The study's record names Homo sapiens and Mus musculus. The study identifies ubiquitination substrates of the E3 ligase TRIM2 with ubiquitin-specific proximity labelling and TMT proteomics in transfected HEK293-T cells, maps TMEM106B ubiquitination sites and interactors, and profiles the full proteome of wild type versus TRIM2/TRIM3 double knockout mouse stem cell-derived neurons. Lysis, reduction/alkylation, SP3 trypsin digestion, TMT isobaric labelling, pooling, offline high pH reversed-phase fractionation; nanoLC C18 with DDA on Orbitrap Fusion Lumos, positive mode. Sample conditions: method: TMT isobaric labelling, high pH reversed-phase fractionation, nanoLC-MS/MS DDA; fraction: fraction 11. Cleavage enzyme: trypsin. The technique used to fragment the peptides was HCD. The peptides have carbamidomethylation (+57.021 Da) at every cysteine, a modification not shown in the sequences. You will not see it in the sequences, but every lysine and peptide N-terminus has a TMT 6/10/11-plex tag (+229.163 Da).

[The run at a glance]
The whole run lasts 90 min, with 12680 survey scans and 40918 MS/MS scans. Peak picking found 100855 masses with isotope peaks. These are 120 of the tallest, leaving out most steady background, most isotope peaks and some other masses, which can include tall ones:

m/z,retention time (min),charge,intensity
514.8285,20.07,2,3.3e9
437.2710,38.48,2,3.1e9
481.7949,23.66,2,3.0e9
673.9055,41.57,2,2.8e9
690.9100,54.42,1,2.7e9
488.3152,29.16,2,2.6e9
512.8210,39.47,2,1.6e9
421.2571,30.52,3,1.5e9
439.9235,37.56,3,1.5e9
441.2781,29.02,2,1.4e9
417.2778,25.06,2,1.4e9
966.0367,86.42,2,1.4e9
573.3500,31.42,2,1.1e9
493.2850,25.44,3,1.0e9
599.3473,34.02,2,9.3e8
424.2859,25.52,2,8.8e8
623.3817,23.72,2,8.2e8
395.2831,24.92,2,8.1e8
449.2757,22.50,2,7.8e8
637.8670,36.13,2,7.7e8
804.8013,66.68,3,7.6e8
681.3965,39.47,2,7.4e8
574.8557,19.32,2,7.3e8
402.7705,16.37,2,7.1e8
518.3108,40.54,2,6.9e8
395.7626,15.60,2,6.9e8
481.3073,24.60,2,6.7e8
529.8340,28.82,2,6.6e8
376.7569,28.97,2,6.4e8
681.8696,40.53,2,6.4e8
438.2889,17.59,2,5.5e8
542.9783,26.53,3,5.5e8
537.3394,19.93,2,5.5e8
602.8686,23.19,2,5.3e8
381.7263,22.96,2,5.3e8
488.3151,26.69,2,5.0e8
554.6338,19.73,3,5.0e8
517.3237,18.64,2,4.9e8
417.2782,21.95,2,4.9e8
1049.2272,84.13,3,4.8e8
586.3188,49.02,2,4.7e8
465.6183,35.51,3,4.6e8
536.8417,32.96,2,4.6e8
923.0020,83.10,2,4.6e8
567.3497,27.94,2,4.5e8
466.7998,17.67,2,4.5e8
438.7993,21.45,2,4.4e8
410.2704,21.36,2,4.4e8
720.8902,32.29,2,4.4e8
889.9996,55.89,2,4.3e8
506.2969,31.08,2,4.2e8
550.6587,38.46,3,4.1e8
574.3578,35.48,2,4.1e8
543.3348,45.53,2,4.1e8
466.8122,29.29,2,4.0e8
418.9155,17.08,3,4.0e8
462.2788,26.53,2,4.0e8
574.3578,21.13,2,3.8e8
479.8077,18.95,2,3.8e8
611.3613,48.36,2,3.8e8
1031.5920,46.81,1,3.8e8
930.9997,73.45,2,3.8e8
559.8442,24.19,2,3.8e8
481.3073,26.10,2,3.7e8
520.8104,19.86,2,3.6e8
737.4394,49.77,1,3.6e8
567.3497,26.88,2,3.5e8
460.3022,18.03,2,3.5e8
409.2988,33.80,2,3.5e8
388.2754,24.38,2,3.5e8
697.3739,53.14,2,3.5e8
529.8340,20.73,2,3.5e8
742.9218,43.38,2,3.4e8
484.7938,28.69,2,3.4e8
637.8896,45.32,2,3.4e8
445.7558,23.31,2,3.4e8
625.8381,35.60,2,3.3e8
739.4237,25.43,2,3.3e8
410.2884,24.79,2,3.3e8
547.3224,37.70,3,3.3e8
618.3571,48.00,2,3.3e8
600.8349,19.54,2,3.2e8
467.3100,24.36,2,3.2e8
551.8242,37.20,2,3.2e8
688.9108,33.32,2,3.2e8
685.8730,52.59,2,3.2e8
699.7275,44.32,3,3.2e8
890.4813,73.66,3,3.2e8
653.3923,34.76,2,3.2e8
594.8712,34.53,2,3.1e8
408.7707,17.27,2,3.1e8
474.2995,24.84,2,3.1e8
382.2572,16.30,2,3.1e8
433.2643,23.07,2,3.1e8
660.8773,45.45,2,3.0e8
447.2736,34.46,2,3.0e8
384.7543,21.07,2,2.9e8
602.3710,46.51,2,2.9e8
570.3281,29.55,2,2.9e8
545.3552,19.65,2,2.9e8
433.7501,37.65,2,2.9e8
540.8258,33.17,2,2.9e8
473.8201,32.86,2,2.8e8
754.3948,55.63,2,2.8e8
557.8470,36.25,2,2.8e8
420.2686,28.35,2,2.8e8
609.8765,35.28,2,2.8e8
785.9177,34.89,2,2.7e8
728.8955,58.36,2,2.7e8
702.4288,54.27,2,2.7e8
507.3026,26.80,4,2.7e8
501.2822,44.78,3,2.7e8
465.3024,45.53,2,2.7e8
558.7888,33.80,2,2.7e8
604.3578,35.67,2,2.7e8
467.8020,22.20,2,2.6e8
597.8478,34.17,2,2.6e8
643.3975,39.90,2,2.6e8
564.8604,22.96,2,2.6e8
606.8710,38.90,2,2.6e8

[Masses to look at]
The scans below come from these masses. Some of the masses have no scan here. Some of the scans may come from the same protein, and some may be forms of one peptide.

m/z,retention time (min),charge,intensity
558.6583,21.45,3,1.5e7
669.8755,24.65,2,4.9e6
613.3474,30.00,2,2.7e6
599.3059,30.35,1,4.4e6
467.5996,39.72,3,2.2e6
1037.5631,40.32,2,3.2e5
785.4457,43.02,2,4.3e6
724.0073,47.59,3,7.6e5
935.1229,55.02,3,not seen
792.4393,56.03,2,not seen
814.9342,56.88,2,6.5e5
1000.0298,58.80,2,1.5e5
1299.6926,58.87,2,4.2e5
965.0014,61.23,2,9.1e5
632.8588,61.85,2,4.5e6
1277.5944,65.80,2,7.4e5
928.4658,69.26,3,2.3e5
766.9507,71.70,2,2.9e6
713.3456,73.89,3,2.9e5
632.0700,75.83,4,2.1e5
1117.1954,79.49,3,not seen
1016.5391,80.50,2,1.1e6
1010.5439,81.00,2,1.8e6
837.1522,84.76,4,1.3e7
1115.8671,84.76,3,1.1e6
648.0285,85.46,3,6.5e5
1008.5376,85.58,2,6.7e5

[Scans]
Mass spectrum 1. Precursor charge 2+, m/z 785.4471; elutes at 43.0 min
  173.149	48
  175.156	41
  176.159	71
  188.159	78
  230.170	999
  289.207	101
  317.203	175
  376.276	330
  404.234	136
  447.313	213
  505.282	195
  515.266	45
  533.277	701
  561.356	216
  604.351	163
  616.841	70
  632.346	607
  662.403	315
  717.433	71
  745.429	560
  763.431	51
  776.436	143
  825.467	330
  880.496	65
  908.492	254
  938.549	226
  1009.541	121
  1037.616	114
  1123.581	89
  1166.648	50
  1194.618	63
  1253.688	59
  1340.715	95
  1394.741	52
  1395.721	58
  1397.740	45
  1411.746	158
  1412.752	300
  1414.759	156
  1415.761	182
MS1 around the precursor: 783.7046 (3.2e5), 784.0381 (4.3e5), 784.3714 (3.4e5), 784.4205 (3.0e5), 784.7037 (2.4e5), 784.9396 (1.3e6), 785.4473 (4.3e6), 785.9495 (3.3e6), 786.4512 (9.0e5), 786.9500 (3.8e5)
Explained peaks: 376.276 y1, 447.313 y2, 561.356 y3, 662.403 y4, 825.467 y5, 938.549 y6, 1037.616 y7, 1253.688 y9, 317.203 b1, 404.234 b2, 533.277 b3, 632.346 b4, 745.429 b5, 908.492 b6, 1009.541 b7, 1123.581 b8, 1194.618 b9, 515.266 b3-H2O, 289.207 a1, 505.282 a3, 604.351 a4, 717.433 a5, 880.496 a6, 776.436 parent-H2O++, 230.170 tag ion
What it could be:
1) SSEVLYTNAK 99%
Source protein: Nesprin-2 (Syne2, Q6ZWQ0)

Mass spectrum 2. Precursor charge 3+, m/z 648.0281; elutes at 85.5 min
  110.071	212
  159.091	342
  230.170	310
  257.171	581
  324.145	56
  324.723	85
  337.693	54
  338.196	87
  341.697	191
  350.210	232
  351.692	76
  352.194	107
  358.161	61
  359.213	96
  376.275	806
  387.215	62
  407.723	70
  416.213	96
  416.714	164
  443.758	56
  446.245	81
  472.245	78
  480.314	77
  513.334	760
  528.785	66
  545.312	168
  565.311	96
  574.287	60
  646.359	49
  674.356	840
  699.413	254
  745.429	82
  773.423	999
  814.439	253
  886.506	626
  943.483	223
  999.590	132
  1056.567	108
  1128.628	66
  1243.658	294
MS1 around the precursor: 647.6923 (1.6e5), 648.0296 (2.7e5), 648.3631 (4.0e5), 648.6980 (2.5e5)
Explained peaks: 376.275 y1, 513.334 y2, 257.171 y2++, 699.413 y3, 350.210 y3++, 814.439 y4, 407.723 y4++, 943.483 y5, 472.245 y5++, 1056.567 y6, 528.785 y6++, 359.213 b1, 446.245 b2, 545.312 b3, 674.356 b4, 773.423 b5, 886.506 b6, 999.590 b7, 1128.628 b8, 1243.658 b9, 341.697 y3-NH3++, 646.359 a4, 745.429 a5, 324.145 int. WH, 358.161 int. LED, 110.071 H immonium, 159.091 W immonium, 230.170 tag ion
What it could be:
1) ESVEVLLEDWHK 99%
Source protein: Nesprin-2 (Syne2, Q6ZWQ0)

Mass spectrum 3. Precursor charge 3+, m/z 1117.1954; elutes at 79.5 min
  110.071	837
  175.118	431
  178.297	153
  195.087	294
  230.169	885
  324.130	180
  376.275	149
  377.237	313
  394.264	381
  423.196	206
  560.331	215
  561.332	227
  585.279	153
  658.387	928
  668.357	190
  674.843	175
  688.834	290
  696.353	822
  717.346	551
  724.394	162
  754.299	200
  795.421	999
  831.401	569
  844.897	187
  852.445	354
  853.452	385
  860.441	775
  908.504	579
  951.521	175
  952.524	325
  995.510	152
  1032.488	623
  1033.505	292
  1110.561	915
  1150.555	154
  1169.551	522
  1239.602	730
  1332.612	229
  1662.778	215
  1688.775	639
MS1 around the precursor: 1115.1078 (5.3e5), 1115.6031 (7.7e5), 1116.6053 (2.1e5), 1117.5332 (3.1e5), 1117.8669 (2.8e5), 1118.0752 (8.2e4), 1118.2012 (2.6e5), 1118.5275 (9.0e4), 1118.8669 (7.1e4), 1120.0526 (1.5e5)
Explained peaks: 175.118 y1, 658.387 y5, 860.441 y7, 1032.488 y9, 1169.551 y10, 585.279 y10++, 1332.612 y11, 1688.775 y15, 844.897 y15++, 377.237 b1, 696.353 b3, 795.421 b4, 908.504 b5, 1110.561 b7, 1239.602 b8, 688.834 b9++, 717.346 b10++, 831.401 b12++, 668.357 a3, 195.087 int. HG, 324.130 int. EHG, 423.196 int. HGID, 110.071 H immonium, 230.169 tag ion
What it could be:
1) FW[Trp->Kynurenin]EVISDEHGIDPTGTYHGDSDLQLER 85%
Source protein: Tubulin beta-4B chain (Tubb4b, P68372) (or a close relative)

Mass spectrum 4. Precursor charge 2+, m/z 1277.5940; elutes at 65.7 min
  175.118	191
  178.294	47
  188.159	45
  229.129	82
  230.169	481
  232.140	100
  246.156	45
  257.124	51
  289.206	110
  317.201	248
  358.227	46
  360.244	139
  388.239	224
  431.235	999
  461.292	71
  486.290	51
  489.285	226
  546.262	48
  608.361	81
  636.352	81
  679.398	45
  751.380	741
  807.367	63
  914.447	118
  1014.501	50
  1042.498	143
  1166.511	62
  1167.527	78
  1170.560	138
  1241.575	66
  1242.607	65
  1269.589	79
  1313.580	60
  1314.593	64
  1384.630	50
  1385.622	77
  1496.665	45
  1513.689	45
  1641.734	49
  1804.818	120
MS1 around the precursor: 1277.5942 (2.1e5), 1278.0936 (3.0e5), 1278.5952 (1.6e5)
Explained peaks: 175.118 y1, 246.156 y2, 431.235 y4, 546.262 y5, 807.367 y8, 1166.511 y12, 1313.580 y13, 1384.630 y14, 317.201 b1, 388.239 b2, 489.285 b3, 636.352 b4, 751.380 b5, 914.447 b6, 1042.498 b7, 1170.560 b8, 1804.818 b15, 229.129 y2-NH3, 289.206 a1, 360.244 a2, 461.292 a3, 608.361 a4, 1014.501 a7, 257.124 int. QQ, 230.169 tag ion, 1314.593 y13 M+1, 1385.622 y14 M+1
What it could be:
1) SATFDYQQAFGNSTGGFDGQAR 99%
Source protein: RNA-binding protein 14 (Rbm14, Q8C2Q3)

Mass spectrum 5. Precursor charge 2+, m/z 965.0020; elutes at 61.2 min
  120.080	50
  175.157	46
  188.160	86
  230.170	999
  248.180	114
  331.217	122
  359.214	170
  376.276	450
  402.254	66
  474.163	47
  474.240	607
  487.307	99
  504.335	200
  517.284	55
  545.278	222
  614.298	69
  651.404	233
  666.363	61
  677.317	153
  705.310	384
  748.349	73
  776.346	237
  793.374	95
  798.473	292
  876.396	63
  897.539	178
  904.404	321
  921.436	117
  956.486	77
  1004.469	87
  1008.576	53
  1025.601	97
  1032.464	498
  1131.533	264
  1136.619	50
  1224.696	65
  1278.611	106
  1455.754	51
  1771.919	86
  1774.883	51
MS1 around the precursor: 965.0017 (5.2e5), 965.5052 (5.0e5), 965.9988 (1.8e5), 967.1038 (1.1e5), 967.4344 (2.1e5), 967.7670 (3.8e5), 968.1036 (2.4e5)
Explained peaks: 376.276 y1, 504.335 y2, 651.404 y3, 798.473 y4, 897.539 y5, 1025.601 y6, 1224.696 y8, 1455.754 y10, 359.214 b1, 474.240 b2, 545.278 b3, 705.310 b4, 776.346 b5, 904.404 b6, 1032.464 b7, 1131.533 b8, 1278.611 b9, 487.307 y2-NH3, 1008.576 y6-NH3, 331.217 a1, 517.284 a3, 677.317 a4, 748.349 a5, 1004.469 a7, 956.486 parent-NH3++, 120.080 F immonium, 230.170 tag ion
What it could be:
1) EDACAQQVFFQK 99%
Source protein: Nesprin-2 (Syne2, Q6ZWQ0)

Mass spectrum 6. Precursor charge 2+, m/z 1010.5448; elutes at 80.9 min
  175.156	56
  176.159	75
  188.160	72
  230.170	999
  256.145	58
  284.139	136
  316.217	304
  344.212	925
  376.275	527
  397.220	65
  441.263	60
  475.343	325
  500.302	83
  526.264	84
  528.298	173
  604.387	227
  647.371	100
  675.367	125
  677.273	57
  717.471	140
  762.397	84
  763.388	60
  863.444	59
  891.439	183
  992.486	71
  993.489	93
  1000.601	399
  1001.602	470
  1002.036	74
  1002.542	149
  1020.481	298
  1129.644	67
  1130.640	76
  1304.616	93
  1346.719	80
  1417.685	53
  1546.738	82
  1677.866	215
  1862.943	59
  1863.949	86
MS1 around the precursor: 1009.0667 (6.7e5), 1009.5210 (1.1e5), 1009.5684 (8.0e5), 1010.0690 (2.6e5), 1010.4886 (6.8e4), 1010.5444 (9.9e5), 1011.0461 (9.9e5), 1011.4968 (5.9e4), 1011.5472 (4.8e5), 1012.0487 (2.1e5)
Explained peaks: 376.275 y1, 475.343 y2, 604.387 y3, 717.471 y4, 1000.601 y6, 1129.644 y7, 344.212 b1, 441.263 b2, 528.298 b3, 675.367 b4, 762.397 b5, 891.439 b6, 1020.481 b7, 316.217 a1, 500.302 a3, 647.371 a4, 863.444 a6, 992.486 a7, 1002.036 parent-NH3++, 256.145 int. PW-CO, 284.139 int. PW, 397.220 int. PWL, 526.264 int. EPWL, 677.273 int. PSFSEE, 230.170 tag ion, 1001.602 y6 M+1, 1002.542 parent-NH3++ M+1, 1130.640 y7 M+1
What it could be:
1) NPSFSEEPWLEVK 99%
Source protein: Nesprin-2 (Syne2, Q6ZWQ0)

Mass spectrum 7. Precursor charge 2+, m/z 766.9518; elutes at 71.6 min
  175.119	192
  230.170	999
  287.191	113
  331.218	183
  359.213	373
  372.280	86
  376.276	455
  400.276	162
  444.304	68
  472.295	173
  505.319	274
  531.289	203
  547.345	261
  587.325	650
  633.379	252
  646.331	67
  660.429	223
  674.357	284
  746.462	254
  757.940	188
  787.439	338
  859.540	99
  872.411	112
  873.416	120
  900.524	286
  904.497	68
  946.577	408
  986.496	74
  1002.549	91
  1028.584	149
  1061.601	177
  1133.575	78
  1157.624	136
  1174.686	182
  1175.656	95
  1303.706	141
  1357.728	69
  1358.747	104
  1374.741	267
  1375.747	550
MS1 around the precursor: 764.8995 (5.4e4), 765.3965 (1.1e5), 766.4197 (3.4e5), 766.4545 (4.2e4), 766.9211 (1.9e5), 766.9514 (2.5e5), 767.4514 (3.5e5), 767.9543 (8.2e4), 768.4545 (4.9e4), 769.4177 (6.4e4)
Explained peaks: 376.276 y1, 505.319 y2, 633.379 y3, 746.462 y4, 859.540 y5, 946.577 y6, 1061.601 y7, 1174.686 y8, 359.213 b1, 472.295 b2, 587.325 b3, 674.357 b4, 787.439 b5, 900.524 b6, 1028.584 b7, 1157.624 b8, 331.218 a1, 444.304 a2, 757.940 parent-H2O++, 230.170 tag ion
What it could be:
1) ELDSLLQEK 99%
Source protein: ATP-dependent DNA/RNA helicase DHX36 (Dhx36, Q8VHK9)
Apparently also in the isolation window: GLFLPEDENLR, 2+, precursor 766.42. Ions: 175.119 y1, 400.276 b2, 531.289 y4, 547.345 b3, 660.429 b4, 872.411 y7, 1357.728 b10

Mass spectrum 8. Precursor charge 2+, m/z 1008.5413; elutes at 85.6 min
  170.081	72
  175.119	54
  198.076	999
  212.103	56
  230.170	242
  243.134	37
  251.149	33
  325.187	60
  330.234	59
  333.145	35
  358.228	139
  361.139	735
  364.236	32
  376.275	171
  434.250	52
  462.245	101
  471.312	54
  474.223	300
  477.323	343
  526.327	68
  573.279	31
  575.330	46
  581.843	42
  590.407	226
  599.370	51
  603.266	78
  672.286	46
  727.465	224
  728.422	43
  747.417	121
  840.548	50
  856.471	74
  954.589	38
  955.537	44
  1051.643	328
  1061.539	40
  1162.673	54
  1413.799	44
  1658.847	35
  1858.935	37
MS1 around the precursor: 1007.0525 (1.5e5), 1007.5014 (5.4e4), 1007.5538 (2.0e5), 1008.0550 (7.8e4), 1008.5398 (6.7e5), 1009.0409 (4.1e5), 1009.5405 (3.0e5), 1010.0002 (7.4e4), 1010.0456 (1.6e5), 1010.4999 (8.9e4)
Explained peaks: 175.119 y1, 747.417 y6, 1061.539 y9, 1658.847 y14, 358.228 b1, 471.312 b2, 599.370 b3, 856.471 b5, 955.537 b6, 330.234 a1, 230.170 tag ion
What it could be:
1) QLQEQVAQDLMSLQR 90%
Source protein: Nesprin-2 (Syne2, Q6ZWQ0)

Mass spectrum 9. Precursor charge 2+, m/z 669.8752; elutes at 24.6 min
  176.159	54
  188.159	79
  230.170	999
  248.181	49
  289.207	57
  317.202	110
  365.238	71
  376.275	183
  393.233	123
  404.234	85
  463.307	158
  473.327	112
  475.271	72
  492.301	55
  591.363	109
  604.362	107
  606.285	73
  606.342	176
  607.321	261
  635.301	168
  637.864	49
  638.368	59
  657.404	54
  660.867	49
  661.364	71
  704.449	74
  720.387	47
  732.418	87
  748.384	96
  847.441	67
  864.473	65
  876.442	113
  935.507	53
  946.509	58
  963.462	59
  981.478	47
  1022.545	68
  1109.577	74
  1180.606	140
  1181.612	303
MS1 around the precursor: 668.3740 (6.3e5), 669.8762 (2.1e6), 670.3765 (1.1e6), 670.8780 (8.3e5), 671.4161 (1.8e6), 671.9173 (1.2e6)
Explained peaks: 376.275 y1, 463.307 y2, 591.363 y3, 704.449 y4, 864.473 y5, 935.507 y6, 1022.545 y7, 317.202 b1, 404.234 b2, 475.271 b3, 635.301 b4, 748.384 b5, 876.442 b6, 289.207 a1, 720.387 a5, 660.867 parent-H2O++, 661.364 parent-NH3++, 230.170 tag ion
What it could be:
1) SSACLQSK 99%
Source protein: Nesprin-2 (Syne2, Q6ZWQ0)

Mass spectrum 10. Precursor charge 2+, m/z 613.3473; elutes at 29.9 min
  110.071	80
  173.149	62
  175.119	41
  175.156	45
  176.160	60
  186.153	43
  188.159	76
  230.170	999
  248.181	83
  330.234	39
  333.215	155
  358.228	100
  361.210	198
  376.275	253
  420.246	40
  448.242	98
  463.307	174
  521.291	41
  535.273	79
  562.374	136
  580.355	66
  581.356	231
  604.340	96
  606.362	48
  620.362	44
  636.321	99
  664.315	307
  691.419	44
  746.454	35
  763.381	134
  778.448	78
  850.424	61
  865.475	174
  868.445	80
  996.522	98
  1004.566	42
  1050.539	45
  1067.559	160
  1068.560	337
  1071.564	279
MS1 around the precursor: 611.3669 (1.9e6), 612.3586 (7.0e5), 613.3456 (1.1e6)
Explained peaks: 376.275 y1, 463.307 y2, 562.374 y3, 691.419 y4, 778.448 y5, 865.475 y6, 361.210 b1, 448.242 b2, 535.273 b3, 664.315 b4, 763.381 b5, 850.424 b6, 333.215 a1, 420.246 a2, 636.321 a4, 604.340 parent-H2O++, 230.170 tag ion
What it could be:
1) MSSEVSK 99%
Source protein: Nesprin-2 (Syne2, Q6ZWQ0)

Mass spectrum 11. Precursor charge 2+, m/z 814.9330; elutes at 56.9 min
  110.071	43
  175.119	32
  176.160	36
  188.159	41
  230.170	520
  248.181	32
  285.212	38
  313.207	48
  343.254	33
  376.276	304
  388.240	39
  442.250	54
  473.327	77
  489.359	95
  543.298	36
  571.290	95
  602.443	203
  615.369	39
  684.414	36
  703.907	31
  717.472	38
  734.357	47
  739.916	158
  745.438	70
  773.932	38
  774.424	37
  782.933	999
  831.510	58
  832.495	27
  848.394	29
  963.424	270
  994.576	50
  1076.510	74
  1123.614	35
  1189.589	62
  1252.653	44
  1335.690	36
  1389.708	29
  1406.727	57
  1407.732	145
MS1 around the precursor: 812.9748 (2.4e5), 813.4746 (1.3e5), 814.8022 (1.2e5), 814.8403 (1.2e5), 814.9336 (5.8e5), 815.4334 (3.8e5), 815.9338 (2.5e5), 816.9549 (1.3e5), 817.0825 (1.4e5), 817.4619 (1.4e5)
Explained peaks: 376.276 y1, 489.359 y2, 602.443 y3, 717.472 y4, 831.510 y5, 994.576 y6, 1123.614 y7, 1252.653 y8, 442.250 b2-CH4SO, 571.290 b3-CH4SO, 734.357 b4-CH4SO, 848.394 b5-CH4SO, 963.424 b6-CH4SO, 1076.510 b7-CH4SO, 1189.589 b8-CH4SO, 782.933 parent-CH4SO++, 230.170 tag ion
What it could be:
1) M[Oxidation]EEYNDLLK 99%
Source protein: Nesprin-2 (Syne2, Q6ZWQ0)

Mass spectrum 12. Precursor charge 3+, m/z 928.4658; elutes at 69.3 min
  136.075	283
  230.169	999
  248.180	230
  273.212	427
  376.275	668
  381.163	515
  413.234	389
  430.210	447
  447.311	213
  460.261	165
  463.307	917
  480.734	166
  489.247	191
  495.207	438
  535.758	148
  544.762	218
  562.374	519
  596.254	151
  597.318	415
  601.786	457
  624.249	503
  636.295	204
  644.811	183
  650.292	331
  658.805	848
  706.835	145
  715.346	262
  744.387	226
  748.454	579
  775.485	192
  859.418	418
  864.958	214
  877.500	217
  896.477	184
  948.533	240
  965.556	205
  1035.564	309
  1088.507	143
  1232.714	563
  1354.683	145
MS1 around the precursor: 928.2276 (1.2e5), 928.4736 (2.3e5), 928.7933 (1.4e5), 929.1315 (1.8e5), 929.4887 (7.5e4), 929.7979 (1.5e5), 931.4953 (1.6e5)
Explained peaks: 376.275 y1, 463.307 y2, 562.374 y3, 748.454 y4, 877.500 y5, 948.533 y6, 1035.564 y7, 1354.683 y10, 460.261 b2, 597.318 b3, 744.387 b4, 859.418 b5, 430.210 b5++, 480.734 b6++, 544.762 b7++, 601.786 b8++, 658.805 b9++, 715.346 b10++, 535.758 b7-H2O++, 650.292 b9-NH3++, 706.835 b10-NH3++, 230.169 tag ion
What it could be:
1) ETHFDTQNNISTMSAEWVSK 99%
Source protein: ATP-dependent DNA/RNA helicase DHX36 (Dhx36, Q8VHK9)

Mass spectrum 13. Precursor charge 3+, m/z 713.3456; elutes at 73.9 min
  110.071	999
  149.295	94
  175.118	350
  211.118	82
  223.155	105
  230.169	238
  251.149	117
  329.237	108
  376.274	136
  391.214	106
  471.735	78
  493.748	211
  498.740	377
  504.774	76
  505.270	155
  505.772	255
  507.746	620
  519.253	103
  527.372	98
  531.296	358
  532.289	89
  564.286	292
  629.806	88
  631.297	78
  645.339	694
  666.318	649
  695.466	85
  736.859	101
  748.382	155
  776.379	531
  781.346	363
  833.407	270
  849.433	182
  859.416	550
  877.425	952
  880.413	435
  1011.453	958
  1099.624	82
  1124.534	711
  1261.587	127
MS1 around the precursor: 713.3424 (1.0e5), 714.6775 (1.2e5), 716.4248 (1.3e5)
Explained peaks: 175.118 y1, 519.253 y4, 666.318 y5, 781.346 y6, 880.413 y7, 1011.453 y8, 1124.534 y9, 1261.587 y10, 631.297 y10++, 329.237 b1, 531.296 b3, 645.339 b4, 776.379 b5, 877.425 b6, 507.746 b7++, 564.286 b8++, 629.806 b9++, 736.859 b11++, 859.416 b6-H2O, 498.740 b7-H2O++, 748.382 a5, 849.433 a6, 223.155 int. HL-CO, 251.149 int. HL, 110.071 H immonium, 230.169 tag ion
What it could be:
1) VSDNMTHLMVDFSQER 99%
Source protein: FSD1-like protein (Fsd1l, Q8BYN5)

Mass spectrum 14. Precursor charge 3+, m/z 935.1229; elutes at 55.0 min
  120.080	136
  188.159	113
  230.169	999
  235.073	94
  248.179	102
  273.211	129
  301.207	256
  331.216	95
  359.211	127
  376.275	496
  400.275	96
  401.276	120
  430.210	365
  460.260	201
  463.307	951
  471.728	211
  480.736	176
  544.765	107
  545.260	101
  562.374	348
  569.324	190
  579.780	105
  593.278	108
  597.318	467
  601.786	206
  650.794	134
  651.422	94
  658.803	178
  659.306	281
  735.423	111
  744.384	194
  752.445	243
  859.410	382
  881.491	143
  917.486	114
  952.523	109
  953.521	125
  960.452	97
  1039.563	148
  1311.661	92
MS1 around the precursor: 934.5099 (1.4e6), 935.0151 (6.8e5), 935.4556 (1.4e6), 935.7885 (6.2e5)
Relative to scan 12, this peptide measures about 19.97 Da heavier. The peaks in common include that scan's b5++, b6++, b7++, b8++, b9++, y1, y2 and y3.
Explained peaks: 376.275 y1, 463.307 y2, 562.374 y3, 752.445 y4, 881.491 y5, 952.523 y6, 1039.563 y7, 359.211 b1, 460.260 b2, 597.318 b3, 744.384 b4, 859.410 b5, 430.210 b5++, 960.452 b6, 480.736 b6++, 544.765 b7++, 601.786 b8++, 658.803 b9++, 735.423 y4-NH3, 471.728 b6-H2O++, 593.278 b8-NH3++, 331.216 a1, 569.324 a3, 235.073 int. M[Oxidation]S, 120.080 F immonium, 230.169 tag ion, 659.306 b9++ M+1, 953.521 y6 M+1
What it could be:
1) ETHFDTQNNISTM[Oxidation]SAEW[Trp->Kynurenin]VSK 90%
Source protein: ATP-dependent DNA/RNA helicase DHX36 (Dhx36, Q8VHK9)

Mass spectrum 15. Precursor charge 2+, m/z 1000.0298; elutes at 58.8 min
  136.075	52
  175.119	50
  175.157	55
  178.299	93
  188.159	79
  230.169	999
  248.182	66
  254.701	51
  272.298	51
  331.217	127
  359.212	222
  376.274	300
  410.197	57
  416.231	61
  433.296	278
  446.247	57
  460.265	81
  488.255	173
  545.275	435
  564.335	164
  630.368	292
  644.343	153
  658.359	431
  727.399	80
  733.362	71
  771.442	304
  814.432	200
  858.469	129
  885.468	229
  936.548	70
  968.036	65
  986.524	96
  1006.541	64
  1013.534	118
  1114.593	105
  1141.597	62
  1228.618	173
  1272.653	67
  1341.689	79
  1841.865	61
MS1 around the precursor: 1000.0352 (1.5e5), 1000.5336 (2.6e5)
Explained peaks: 376.274 y1, 433.296 y2, 564.335 y3, 727.399 y4, 814.432 y5, 885.468 y6, 1013.534 y7, 1141.597 y8, 1228.618 y9, 1341.689 y10, 359.212 b1, 488.255 b2, 545.275 b3, 658.359 b4, 771.442 b5, 858.469 b6, 986.524 b7, 1114.593 b8, 1272.653 b10, 331.217 a1, 460.265 a2, 630.368 a4, 136.075 Y immonium, 230.169 tag ion
What it could be:
1) EEGIISQQASYMGK 99%
Source protein: Nesprin-2 (Syne2, Q6ZWQ0)

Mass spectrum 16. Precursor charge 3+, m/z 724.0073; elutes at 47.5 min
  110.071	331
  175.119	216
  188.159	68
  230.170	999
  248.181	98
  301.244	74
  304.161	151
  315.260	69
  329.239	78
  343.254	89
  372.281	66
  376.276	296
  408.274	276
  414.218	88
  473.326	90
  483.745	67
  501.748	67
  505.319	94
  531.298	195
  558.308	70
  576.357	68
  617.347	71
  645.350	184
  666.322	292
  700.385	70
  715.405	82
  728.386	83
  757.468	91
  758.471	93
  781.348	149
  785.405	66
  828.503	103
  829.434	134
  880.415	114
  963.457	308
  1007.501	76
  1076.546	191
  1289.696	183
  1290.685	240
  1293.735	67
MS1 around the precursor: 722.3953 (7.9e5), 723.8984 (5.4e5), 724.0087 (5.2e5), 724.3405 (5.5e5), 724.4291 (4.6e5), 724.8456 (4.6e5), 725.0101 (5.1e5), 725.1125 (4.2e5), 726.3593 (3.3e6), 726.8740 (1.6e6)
Compared with scan 13, the neutral mass is about 31.99 Da heavier. Shared peaks include scan 13's b1, b3, y1, y5, y6 and y7.
Explained peaks: 175.119 y1, 304.161 y2, 666.322 y5, 781.348 y6, 880.415 y7, 329.239 b1, 531.298 b3, 963.457 y8-CH4SO, 301.244 a1, 110.071 H immonium, 230.170 tag ion
What it could be:
1) VSDNM[Oxidation]THLM[Oxidation]VDFSQER 99%
Source protein: FSD1-like protein (Fsd1l, Q8BYN5)

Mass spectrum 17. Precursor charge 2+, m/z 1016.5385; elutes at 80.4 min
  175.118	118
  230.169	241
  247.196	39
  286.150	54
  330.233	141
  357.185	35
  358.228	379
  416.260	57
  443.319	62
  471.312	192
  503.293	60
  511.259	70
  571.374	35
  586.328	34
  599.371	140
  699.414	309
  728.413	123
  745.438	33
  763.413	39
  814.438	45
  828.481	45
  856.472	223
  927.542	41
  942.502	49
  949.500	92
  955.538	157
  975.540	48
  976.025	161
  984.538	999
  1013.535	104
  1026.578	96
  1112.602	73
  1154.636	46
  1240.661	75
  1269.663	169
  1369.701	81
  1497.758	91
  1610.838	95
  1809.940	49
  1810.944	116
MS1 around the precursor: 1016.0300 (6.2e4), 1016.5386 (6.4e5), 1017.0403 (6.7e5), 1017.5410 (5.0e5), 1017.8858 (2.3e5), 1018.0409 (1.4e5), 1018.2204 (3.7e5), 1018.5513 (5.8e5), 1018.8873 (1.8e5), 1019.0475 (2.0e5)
Relative to scan 8, this peptide measures about 15.99 Da heavier. The peaks in common include scan 8's b1, b2, b3, b5, b6 and y1. Moved by the same mass: scan 8's y6 to 763.413.
Explained peaks: 175.118 y1, 416.260 y3, 503.293 y4, 763.413 y6, 358.228 b1, 471.312 b2, 599.371 b3, 728.413 b4, 856.472 b5, 955.538 b6, 1026.578 b7, 1154.636 b8, 1269.663 b9, 286.150 y2-NH3, 586.328 y5-CH4SO, 699.414 y6-CH4SO, 814.438 y7-CH4SO, 942.502 y8-CH4SO, 1013.535 y9-CH4SO, 1112.602 y10-CH4SO, 1240.661 y11-CH4SO, 1369.701 y12-CH4SO, 1497.758 y13-CH4SO, 1610.838 y14-CH4SO, 330.233 a1, 443.319 a2, 571.374 a3, 828.481 a5, 927.542 a6, 984.538 parent-CH4SO++, 230.169 tag ion
What it could be:
1) QLQEQVAQDLM[Oxidation]SLQR 99%
Source protein: Nesprin-2 (Syne2, Q6ZWQ0)

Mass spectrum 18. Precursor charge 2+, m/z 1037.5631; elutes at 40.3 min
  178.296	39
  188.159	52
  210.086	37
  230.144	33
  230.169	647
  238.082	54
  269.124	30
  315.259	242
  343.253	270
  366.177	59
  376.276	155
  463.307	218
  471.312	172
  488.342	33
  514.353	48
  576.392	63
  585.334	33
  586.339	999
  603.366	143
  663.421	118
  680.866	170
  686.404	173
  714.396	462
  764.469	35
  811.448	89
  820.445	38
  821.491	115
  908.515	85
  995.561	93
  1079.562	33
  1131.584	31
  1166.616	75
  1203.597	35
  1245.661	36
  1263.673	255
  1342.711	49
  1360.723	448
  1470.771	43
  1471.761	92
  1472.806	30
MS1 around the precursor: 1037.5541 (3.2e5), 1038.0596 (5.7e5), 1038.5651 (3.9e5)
Explained peaks: 376.276 y1, 463.307 y2, 576.392 y3, 663.421 y4, 764.469 y5, 821.491 y6, 995.561 y8, 1263.673 y11, 1360.723 y12, 680.866 y12++, 343.253 b1, 471.312 b2, 586.339 b3, 714.396 b4, 811.448 b5, 1079.562 b8, 1245.661 y11-H2O, 1342.711 y12-H2O, 1470.771 y13-H2O, 1471.761 y13-NH3, 315.259 a1, 686.404 a4, 269.124 int. PGN, 366.177 int. PPGN, 230.169 tag ion
What it could be:
1) IQDQPPGNSSGTSLSK 99%
Source protein: Nesprin-2 (Syne2, Q6ZWQ0)

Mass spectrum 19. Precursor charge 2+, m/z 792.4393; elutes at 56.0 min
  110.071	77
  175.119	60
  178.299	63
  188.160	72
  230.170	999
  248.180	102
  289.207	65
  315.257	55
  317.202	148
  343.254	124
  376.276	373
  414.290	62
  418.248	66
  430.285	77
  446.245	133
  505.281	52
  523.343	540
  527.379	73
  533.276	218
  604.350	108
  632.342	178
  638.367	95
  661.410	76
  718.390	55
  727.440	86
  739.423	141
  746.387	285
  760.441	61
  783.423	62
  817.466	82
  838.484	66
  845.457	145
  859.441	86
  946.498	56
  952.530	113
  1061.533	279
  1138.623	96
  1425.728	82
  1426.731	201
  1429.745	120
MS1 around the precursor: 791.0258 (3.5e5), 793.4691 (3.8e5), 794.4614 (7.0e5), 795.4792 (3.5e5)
Explained peaks: 376.276 y1, 523.343 y2, 638.367 y3, 739.423 y4, 838.484 y5, 952.530 y6, 1138.623 y8, 317.202 b1, 446.245 b2, 533.276 b3, 632.342 b4, 746.387 b5, 845.457 b6, 946.498 b7, 1061.533 b8, 289.207 a1, 418.248 a2, 505.281 a3, 604.350 a4, 718.390 a5, 817.466 a6, 783.423 parent-H2O++, 230.170 tag ion
What it could be:
1) SESVNVTDFK 99%
Source protein: Nesprin-2 (Syne2, Q6ZWQ0)

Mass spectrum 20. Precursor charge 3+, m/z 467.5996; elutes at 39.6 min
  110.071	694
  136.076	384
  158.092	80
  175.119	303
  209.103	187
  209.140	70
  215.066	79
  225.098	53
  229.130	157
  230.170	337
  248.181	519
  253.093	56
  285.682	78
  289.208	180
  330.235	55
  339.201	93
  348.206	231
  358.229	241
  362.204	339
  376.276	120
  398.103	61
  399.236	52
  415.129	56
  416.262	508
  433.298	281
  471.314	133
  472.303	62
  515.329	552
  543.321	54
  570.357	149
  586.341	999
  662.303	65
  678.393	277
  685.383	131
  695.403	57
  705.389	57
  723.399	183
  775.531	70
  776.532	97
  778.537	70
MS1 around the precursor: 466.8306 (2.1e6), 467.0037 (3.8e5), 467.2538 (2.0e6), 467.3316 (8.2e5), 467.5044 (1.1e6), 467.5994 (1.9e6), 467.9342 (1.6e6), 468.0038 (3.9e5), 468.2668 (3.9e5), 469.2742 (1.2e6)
Explained peaks: 175.119 y1, 416.262 y4, 515.329 y5, 678.393 y6, 358.229 b1, 471.314 b2, 586.341 b3, 723.399 b4, 362.204 b4++, 158.092 y1-NH3, 229.130 y2-NH3, 399.236 y4-NH3, 705.389 b4-H2O, 330.235 a1, 695.403 a4, 225.098 int. DH-CO, 253.093 int. DH, 110.071 H immonium, 136.076 Y immonium, 230.170 tag ion
What it could be:
1) QIDHYVGIAR 99%
Source protein: Reticulon-3 (RTN3, O95197, Homo sapiens)

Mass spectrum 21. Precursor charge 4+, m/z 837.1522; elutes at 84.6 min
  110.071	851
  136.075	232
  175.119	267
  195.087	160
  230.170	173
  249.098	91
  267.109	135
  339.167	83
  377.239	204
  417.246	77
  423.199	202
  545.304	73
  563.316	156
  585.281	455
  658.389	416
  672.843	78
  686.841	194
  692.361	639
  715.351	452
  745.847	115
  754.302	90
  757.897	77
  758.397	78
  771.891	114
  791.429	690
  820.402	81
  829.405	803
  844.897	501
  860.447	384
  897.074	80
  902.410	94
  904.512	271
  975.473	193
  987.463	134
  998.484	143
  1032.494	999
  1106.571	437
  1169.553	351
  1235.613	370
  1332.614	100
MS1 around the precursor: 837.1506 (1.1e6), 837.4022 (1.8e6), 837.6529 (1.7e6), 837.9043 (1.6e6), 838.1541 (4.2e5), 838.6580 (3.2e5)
Relative to scan 3, this peptide measures about 3.98 Da lighter. The peaks in common include scan 3's y1, y5, y7, y9, y10, y10++, y11 and y15++. Shifted by that mass: that scan's b3 to 692.361, b4 to 791.429, b5 to 904.512, b7 to 1106.571, b8 to 1235.613.
Explained peaks: 175.119 y1, 417.246 y3, 545.304 y4, 658.389 y5, 860.447 y7, 975.473 y8, 1032.494 y9, 1169.553 y10, 585.281 y10++, 1332.614 y11, 745.847 y13++, 844.897 y15++, 902.410 y16++, 987.463 y18++, 377.239 b1, 563.316 b2, 692.361 b3, 791.429 b4, 904.512 b5, 1106.571 b7, 1235.613 b8, 686.841 b9++, 715.351 b10++, 771.891 b11++, 829.405 b12++, 820.402 b12-H2O++, 998.484 b16-H2O++, 195.087 int. HG, 249.098 int. EH-H2O, 267.109 int. EH, 423.199 int. HGID, 110.071 H immonium, 136.075 Y immonium, 230.170 tag ion
What it could be:
1) FWEVISDEHGIDPTGTYHGDSDLQLER 99%
Source protein: Tubulin beta-4B chain (Tubb4b, P68372) (or a close relative)

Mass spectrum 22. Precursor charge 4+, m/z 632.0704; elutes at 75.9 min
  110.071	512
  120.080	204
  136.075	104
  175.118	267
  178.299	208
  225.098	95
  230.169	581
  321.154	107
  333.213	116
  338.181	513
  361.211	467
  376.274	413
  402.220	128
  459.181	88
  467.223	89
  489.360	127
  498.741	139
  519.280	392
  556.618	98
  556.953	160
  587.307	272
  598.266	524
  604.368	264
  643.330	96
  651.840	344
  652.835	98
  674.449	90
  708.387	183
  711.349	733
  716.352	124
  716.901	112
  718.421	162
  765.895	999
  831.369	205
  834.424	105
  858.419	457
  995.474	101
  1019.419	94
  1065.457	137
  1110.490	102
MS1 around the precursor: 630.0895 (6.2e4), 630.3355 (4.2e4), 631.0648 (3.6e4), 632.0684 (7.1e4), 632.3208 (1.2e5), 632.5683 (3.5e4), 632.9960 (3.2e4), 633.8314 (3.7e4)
Explained peaks: 175.118 y1, 338.181 y2, 467.223 y3, 598.266 y4, 711.349 y5, 858.419 y6, 995.474 y7, 1110.490 y8, 361.211 b1, 587.307 b3, 716.352 b4, 831.369 b5, 651.840 b7++, 708.387 b8++, 765.895 b9++, 834.424 b10++, 556.618 b10+++, 643.330 b12+++, 321.154 y2-NH3, 333.213 a1, 110.071 H immonium, 120.080 F immonium, 136.075 Y immonium, 230.169 tag ion, 556.953 b10+++ M+1
What it could be:
1) MPEEDNKIDHFIMEYR 99%
Source protein: FSD1-like protein (Fsd1l, Q8BYN5)

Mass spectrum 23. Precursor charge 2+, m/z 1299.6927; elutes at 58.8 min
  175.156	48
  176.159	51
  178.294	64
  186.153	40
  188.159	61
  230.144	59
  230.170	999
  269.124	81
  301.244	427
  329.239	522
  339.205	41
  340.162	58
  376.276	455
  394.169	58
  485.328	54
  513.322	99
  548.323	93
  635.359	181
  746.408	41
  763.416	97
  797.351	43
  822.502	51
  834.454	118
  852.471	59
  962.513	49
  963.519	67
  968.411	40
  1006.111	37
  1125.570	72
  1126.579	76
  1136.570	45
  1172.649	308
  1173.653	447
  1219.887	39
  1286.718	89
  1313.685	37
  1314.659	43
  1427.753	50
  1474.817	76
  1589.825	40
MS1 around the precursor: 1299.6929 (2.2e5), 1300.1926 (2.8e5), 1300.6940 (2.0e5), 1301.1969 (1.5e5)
Explained peaks: 376.276 y1, 548.323 y3, 635.359 y4, 763.416 y5, 834.454 y6, 962.513 y7, 1172.649 y9, 329.239 b1, 513.322 b3, 852.471 b7, 1125.570 b10, 1126.579 y21-H2O++, 301.244 a1, 485.328 a3, 269.124 int. PGN, 339.205 int. PLQ, 340.162 int. PGNA, 230.170 tag ion, 1173.653 y9 M+1
What it could be:
1) VPSPGNAASDSTLPLQAQSGDK 99%
Source protein: Nesprin-2 (Syne2, Q6ZWQ0)

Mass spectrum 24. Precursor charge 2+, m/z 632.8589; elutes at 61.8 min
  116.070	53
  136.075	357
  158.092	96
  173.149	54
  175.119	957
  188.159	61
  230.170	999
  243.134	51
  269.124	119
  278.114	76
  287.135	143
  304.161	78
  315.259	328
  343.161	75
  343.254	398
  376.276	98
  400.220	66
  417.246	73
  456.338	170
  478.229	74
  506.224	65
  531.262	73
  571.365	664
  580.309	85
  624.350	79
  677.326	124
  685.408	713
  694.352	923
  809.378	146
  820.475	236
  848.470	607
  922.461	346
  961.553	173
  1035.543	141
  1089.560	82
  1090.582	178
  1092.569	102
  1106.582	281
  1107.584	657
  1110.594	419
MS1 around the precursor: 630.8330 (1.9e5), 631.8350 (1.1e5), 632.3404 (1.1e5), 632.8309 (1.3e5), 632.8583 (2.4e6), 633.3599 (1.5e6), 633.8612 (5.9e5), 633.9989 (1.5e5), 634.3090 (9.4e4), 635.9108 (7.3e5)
Explained peaks: 175.119 y1, 304.161 y2, 417.246 y3, 580.309 y4, 694.352 y5, 809.378 y6, 922.461 y7, 343.254 b1, 456.338 b2, 571.365 b3, 685.408 b4, 848.470 b5, 961.553 b6, 158.092 y1-NH3, 287.135 y2-NH3, 400.220 y3-NH3, 677.326 y5-NH3, 315.259 a1, 820.475 a5, 624.350 parent-NH3++, 243.134 int. IE, 278.114 int. NY, 343.161 int. LDN, 506.224 int. LDNY, 136.075 Y immonium, 230.170 tag ion
What it could be:
1) ILDNYIER 99%
Source protein: ATP-dependent DNA/RNA helicase DHX36 (Dhx36, Q8VHK9)

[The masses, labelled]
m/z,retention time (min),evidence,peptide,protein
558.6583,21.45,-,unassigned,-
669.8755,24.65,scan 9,SSACLQSK,Syne2
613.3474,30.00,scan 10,MSSEVSK,Syne2
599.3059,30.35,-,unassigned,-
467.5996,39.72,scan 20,QIDHYVGIAR,RTN3
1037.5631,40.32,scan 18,IQDQPPGNSSGTSLSK,Syne2
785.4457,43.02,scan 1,SSEVLYTNAK,Syne2
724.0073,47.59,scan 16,VSDNM[Oxidation]THLM[Oxidation]VDFSQER,Fsd1l
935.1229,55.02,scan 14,ETHFDTQNNISTM[Oxidation]SAEW[Trp->Kynurenin]VSK,Dhx36
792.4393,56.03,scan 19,SESVNVTDFK,Syne2
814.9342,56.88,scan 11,M[Oxidation]EEYNDLLK,Syne2
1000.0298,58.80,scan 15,EEGIISQQASYMGK,Syne2
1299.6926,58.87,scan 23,VPSPGNAASDSTLPLQAQSGDK,Syne2
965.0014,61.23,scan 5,EDACAQQVFFQK,Syne2
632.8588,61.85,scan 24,ILDNYIER,Dhx36
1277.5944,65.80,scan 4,SATFDYQQAFGNSTGGFDGQAR,Rbm14
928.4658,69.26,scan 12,ETHFDTQNNISTMSAEWVSK,Dhx36
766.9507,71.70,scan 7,ELDSLLQEK,Dhx36
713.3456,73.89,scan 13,VSDNMTHLMVDFSQER,Fsd1l
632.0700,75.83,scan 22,MPEEDNKIDHFIMEYR,Fsd1l
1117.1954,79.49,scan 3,FW[Trp->Kynurenin]EVISDEHGIDPTGTYHGDSDLQLER,Tubb4b (or a close relative)
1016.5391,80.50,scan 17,QLQEQVAQDLM[Oxidation]SLQR,Syne2
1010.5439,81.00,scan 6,NPSFSEEPWLEVK,Syne2
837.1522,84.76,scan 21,FWEVISDEHGIDPTGTYHGDSDLQLER,Tubb4b (or a close relative)
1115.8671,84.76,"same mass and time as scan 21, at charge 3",FWEVISDEHGIDPTGTYHGDSDLQLER,Tubb4b (or a close relative)
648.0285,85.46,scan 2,ESVEVLLEDWHK,Syne2
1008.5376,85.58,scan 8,QLQEQVAQDLMSLQR,Syne2

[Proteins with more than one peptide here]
- Scans 1, 2, 5, 6, 8, 9, 10, 11, 15, 17, 18, 19 and 23: 12 peptides of Nesprin-2 (Syne2, Q6ZWQ0). These scans cover residues 200-209, 515-526, 677-692, 1147-1154, 1544-1557, 2205-2217, 3665-3671, 3777-3785, 4417-4438, 4546-4557, 6151-6160 and 6740-6754 of its 6874 residues.
- Scans 7, 12, 14 and 24: 3 peptides of ATP-dependent DNA/RNA helicase DHX36 (Dhx36, Q8VHK9). These scans cover residues 237-244, 567-586 and 945-953 of its 1001 residues.
- Scans 13, 16 and 22: 2 peptides of FSD1-like protein (Fsd1l, Q8BYN5). These scans cover residues 138-153 and 188-203 of its 507 residues.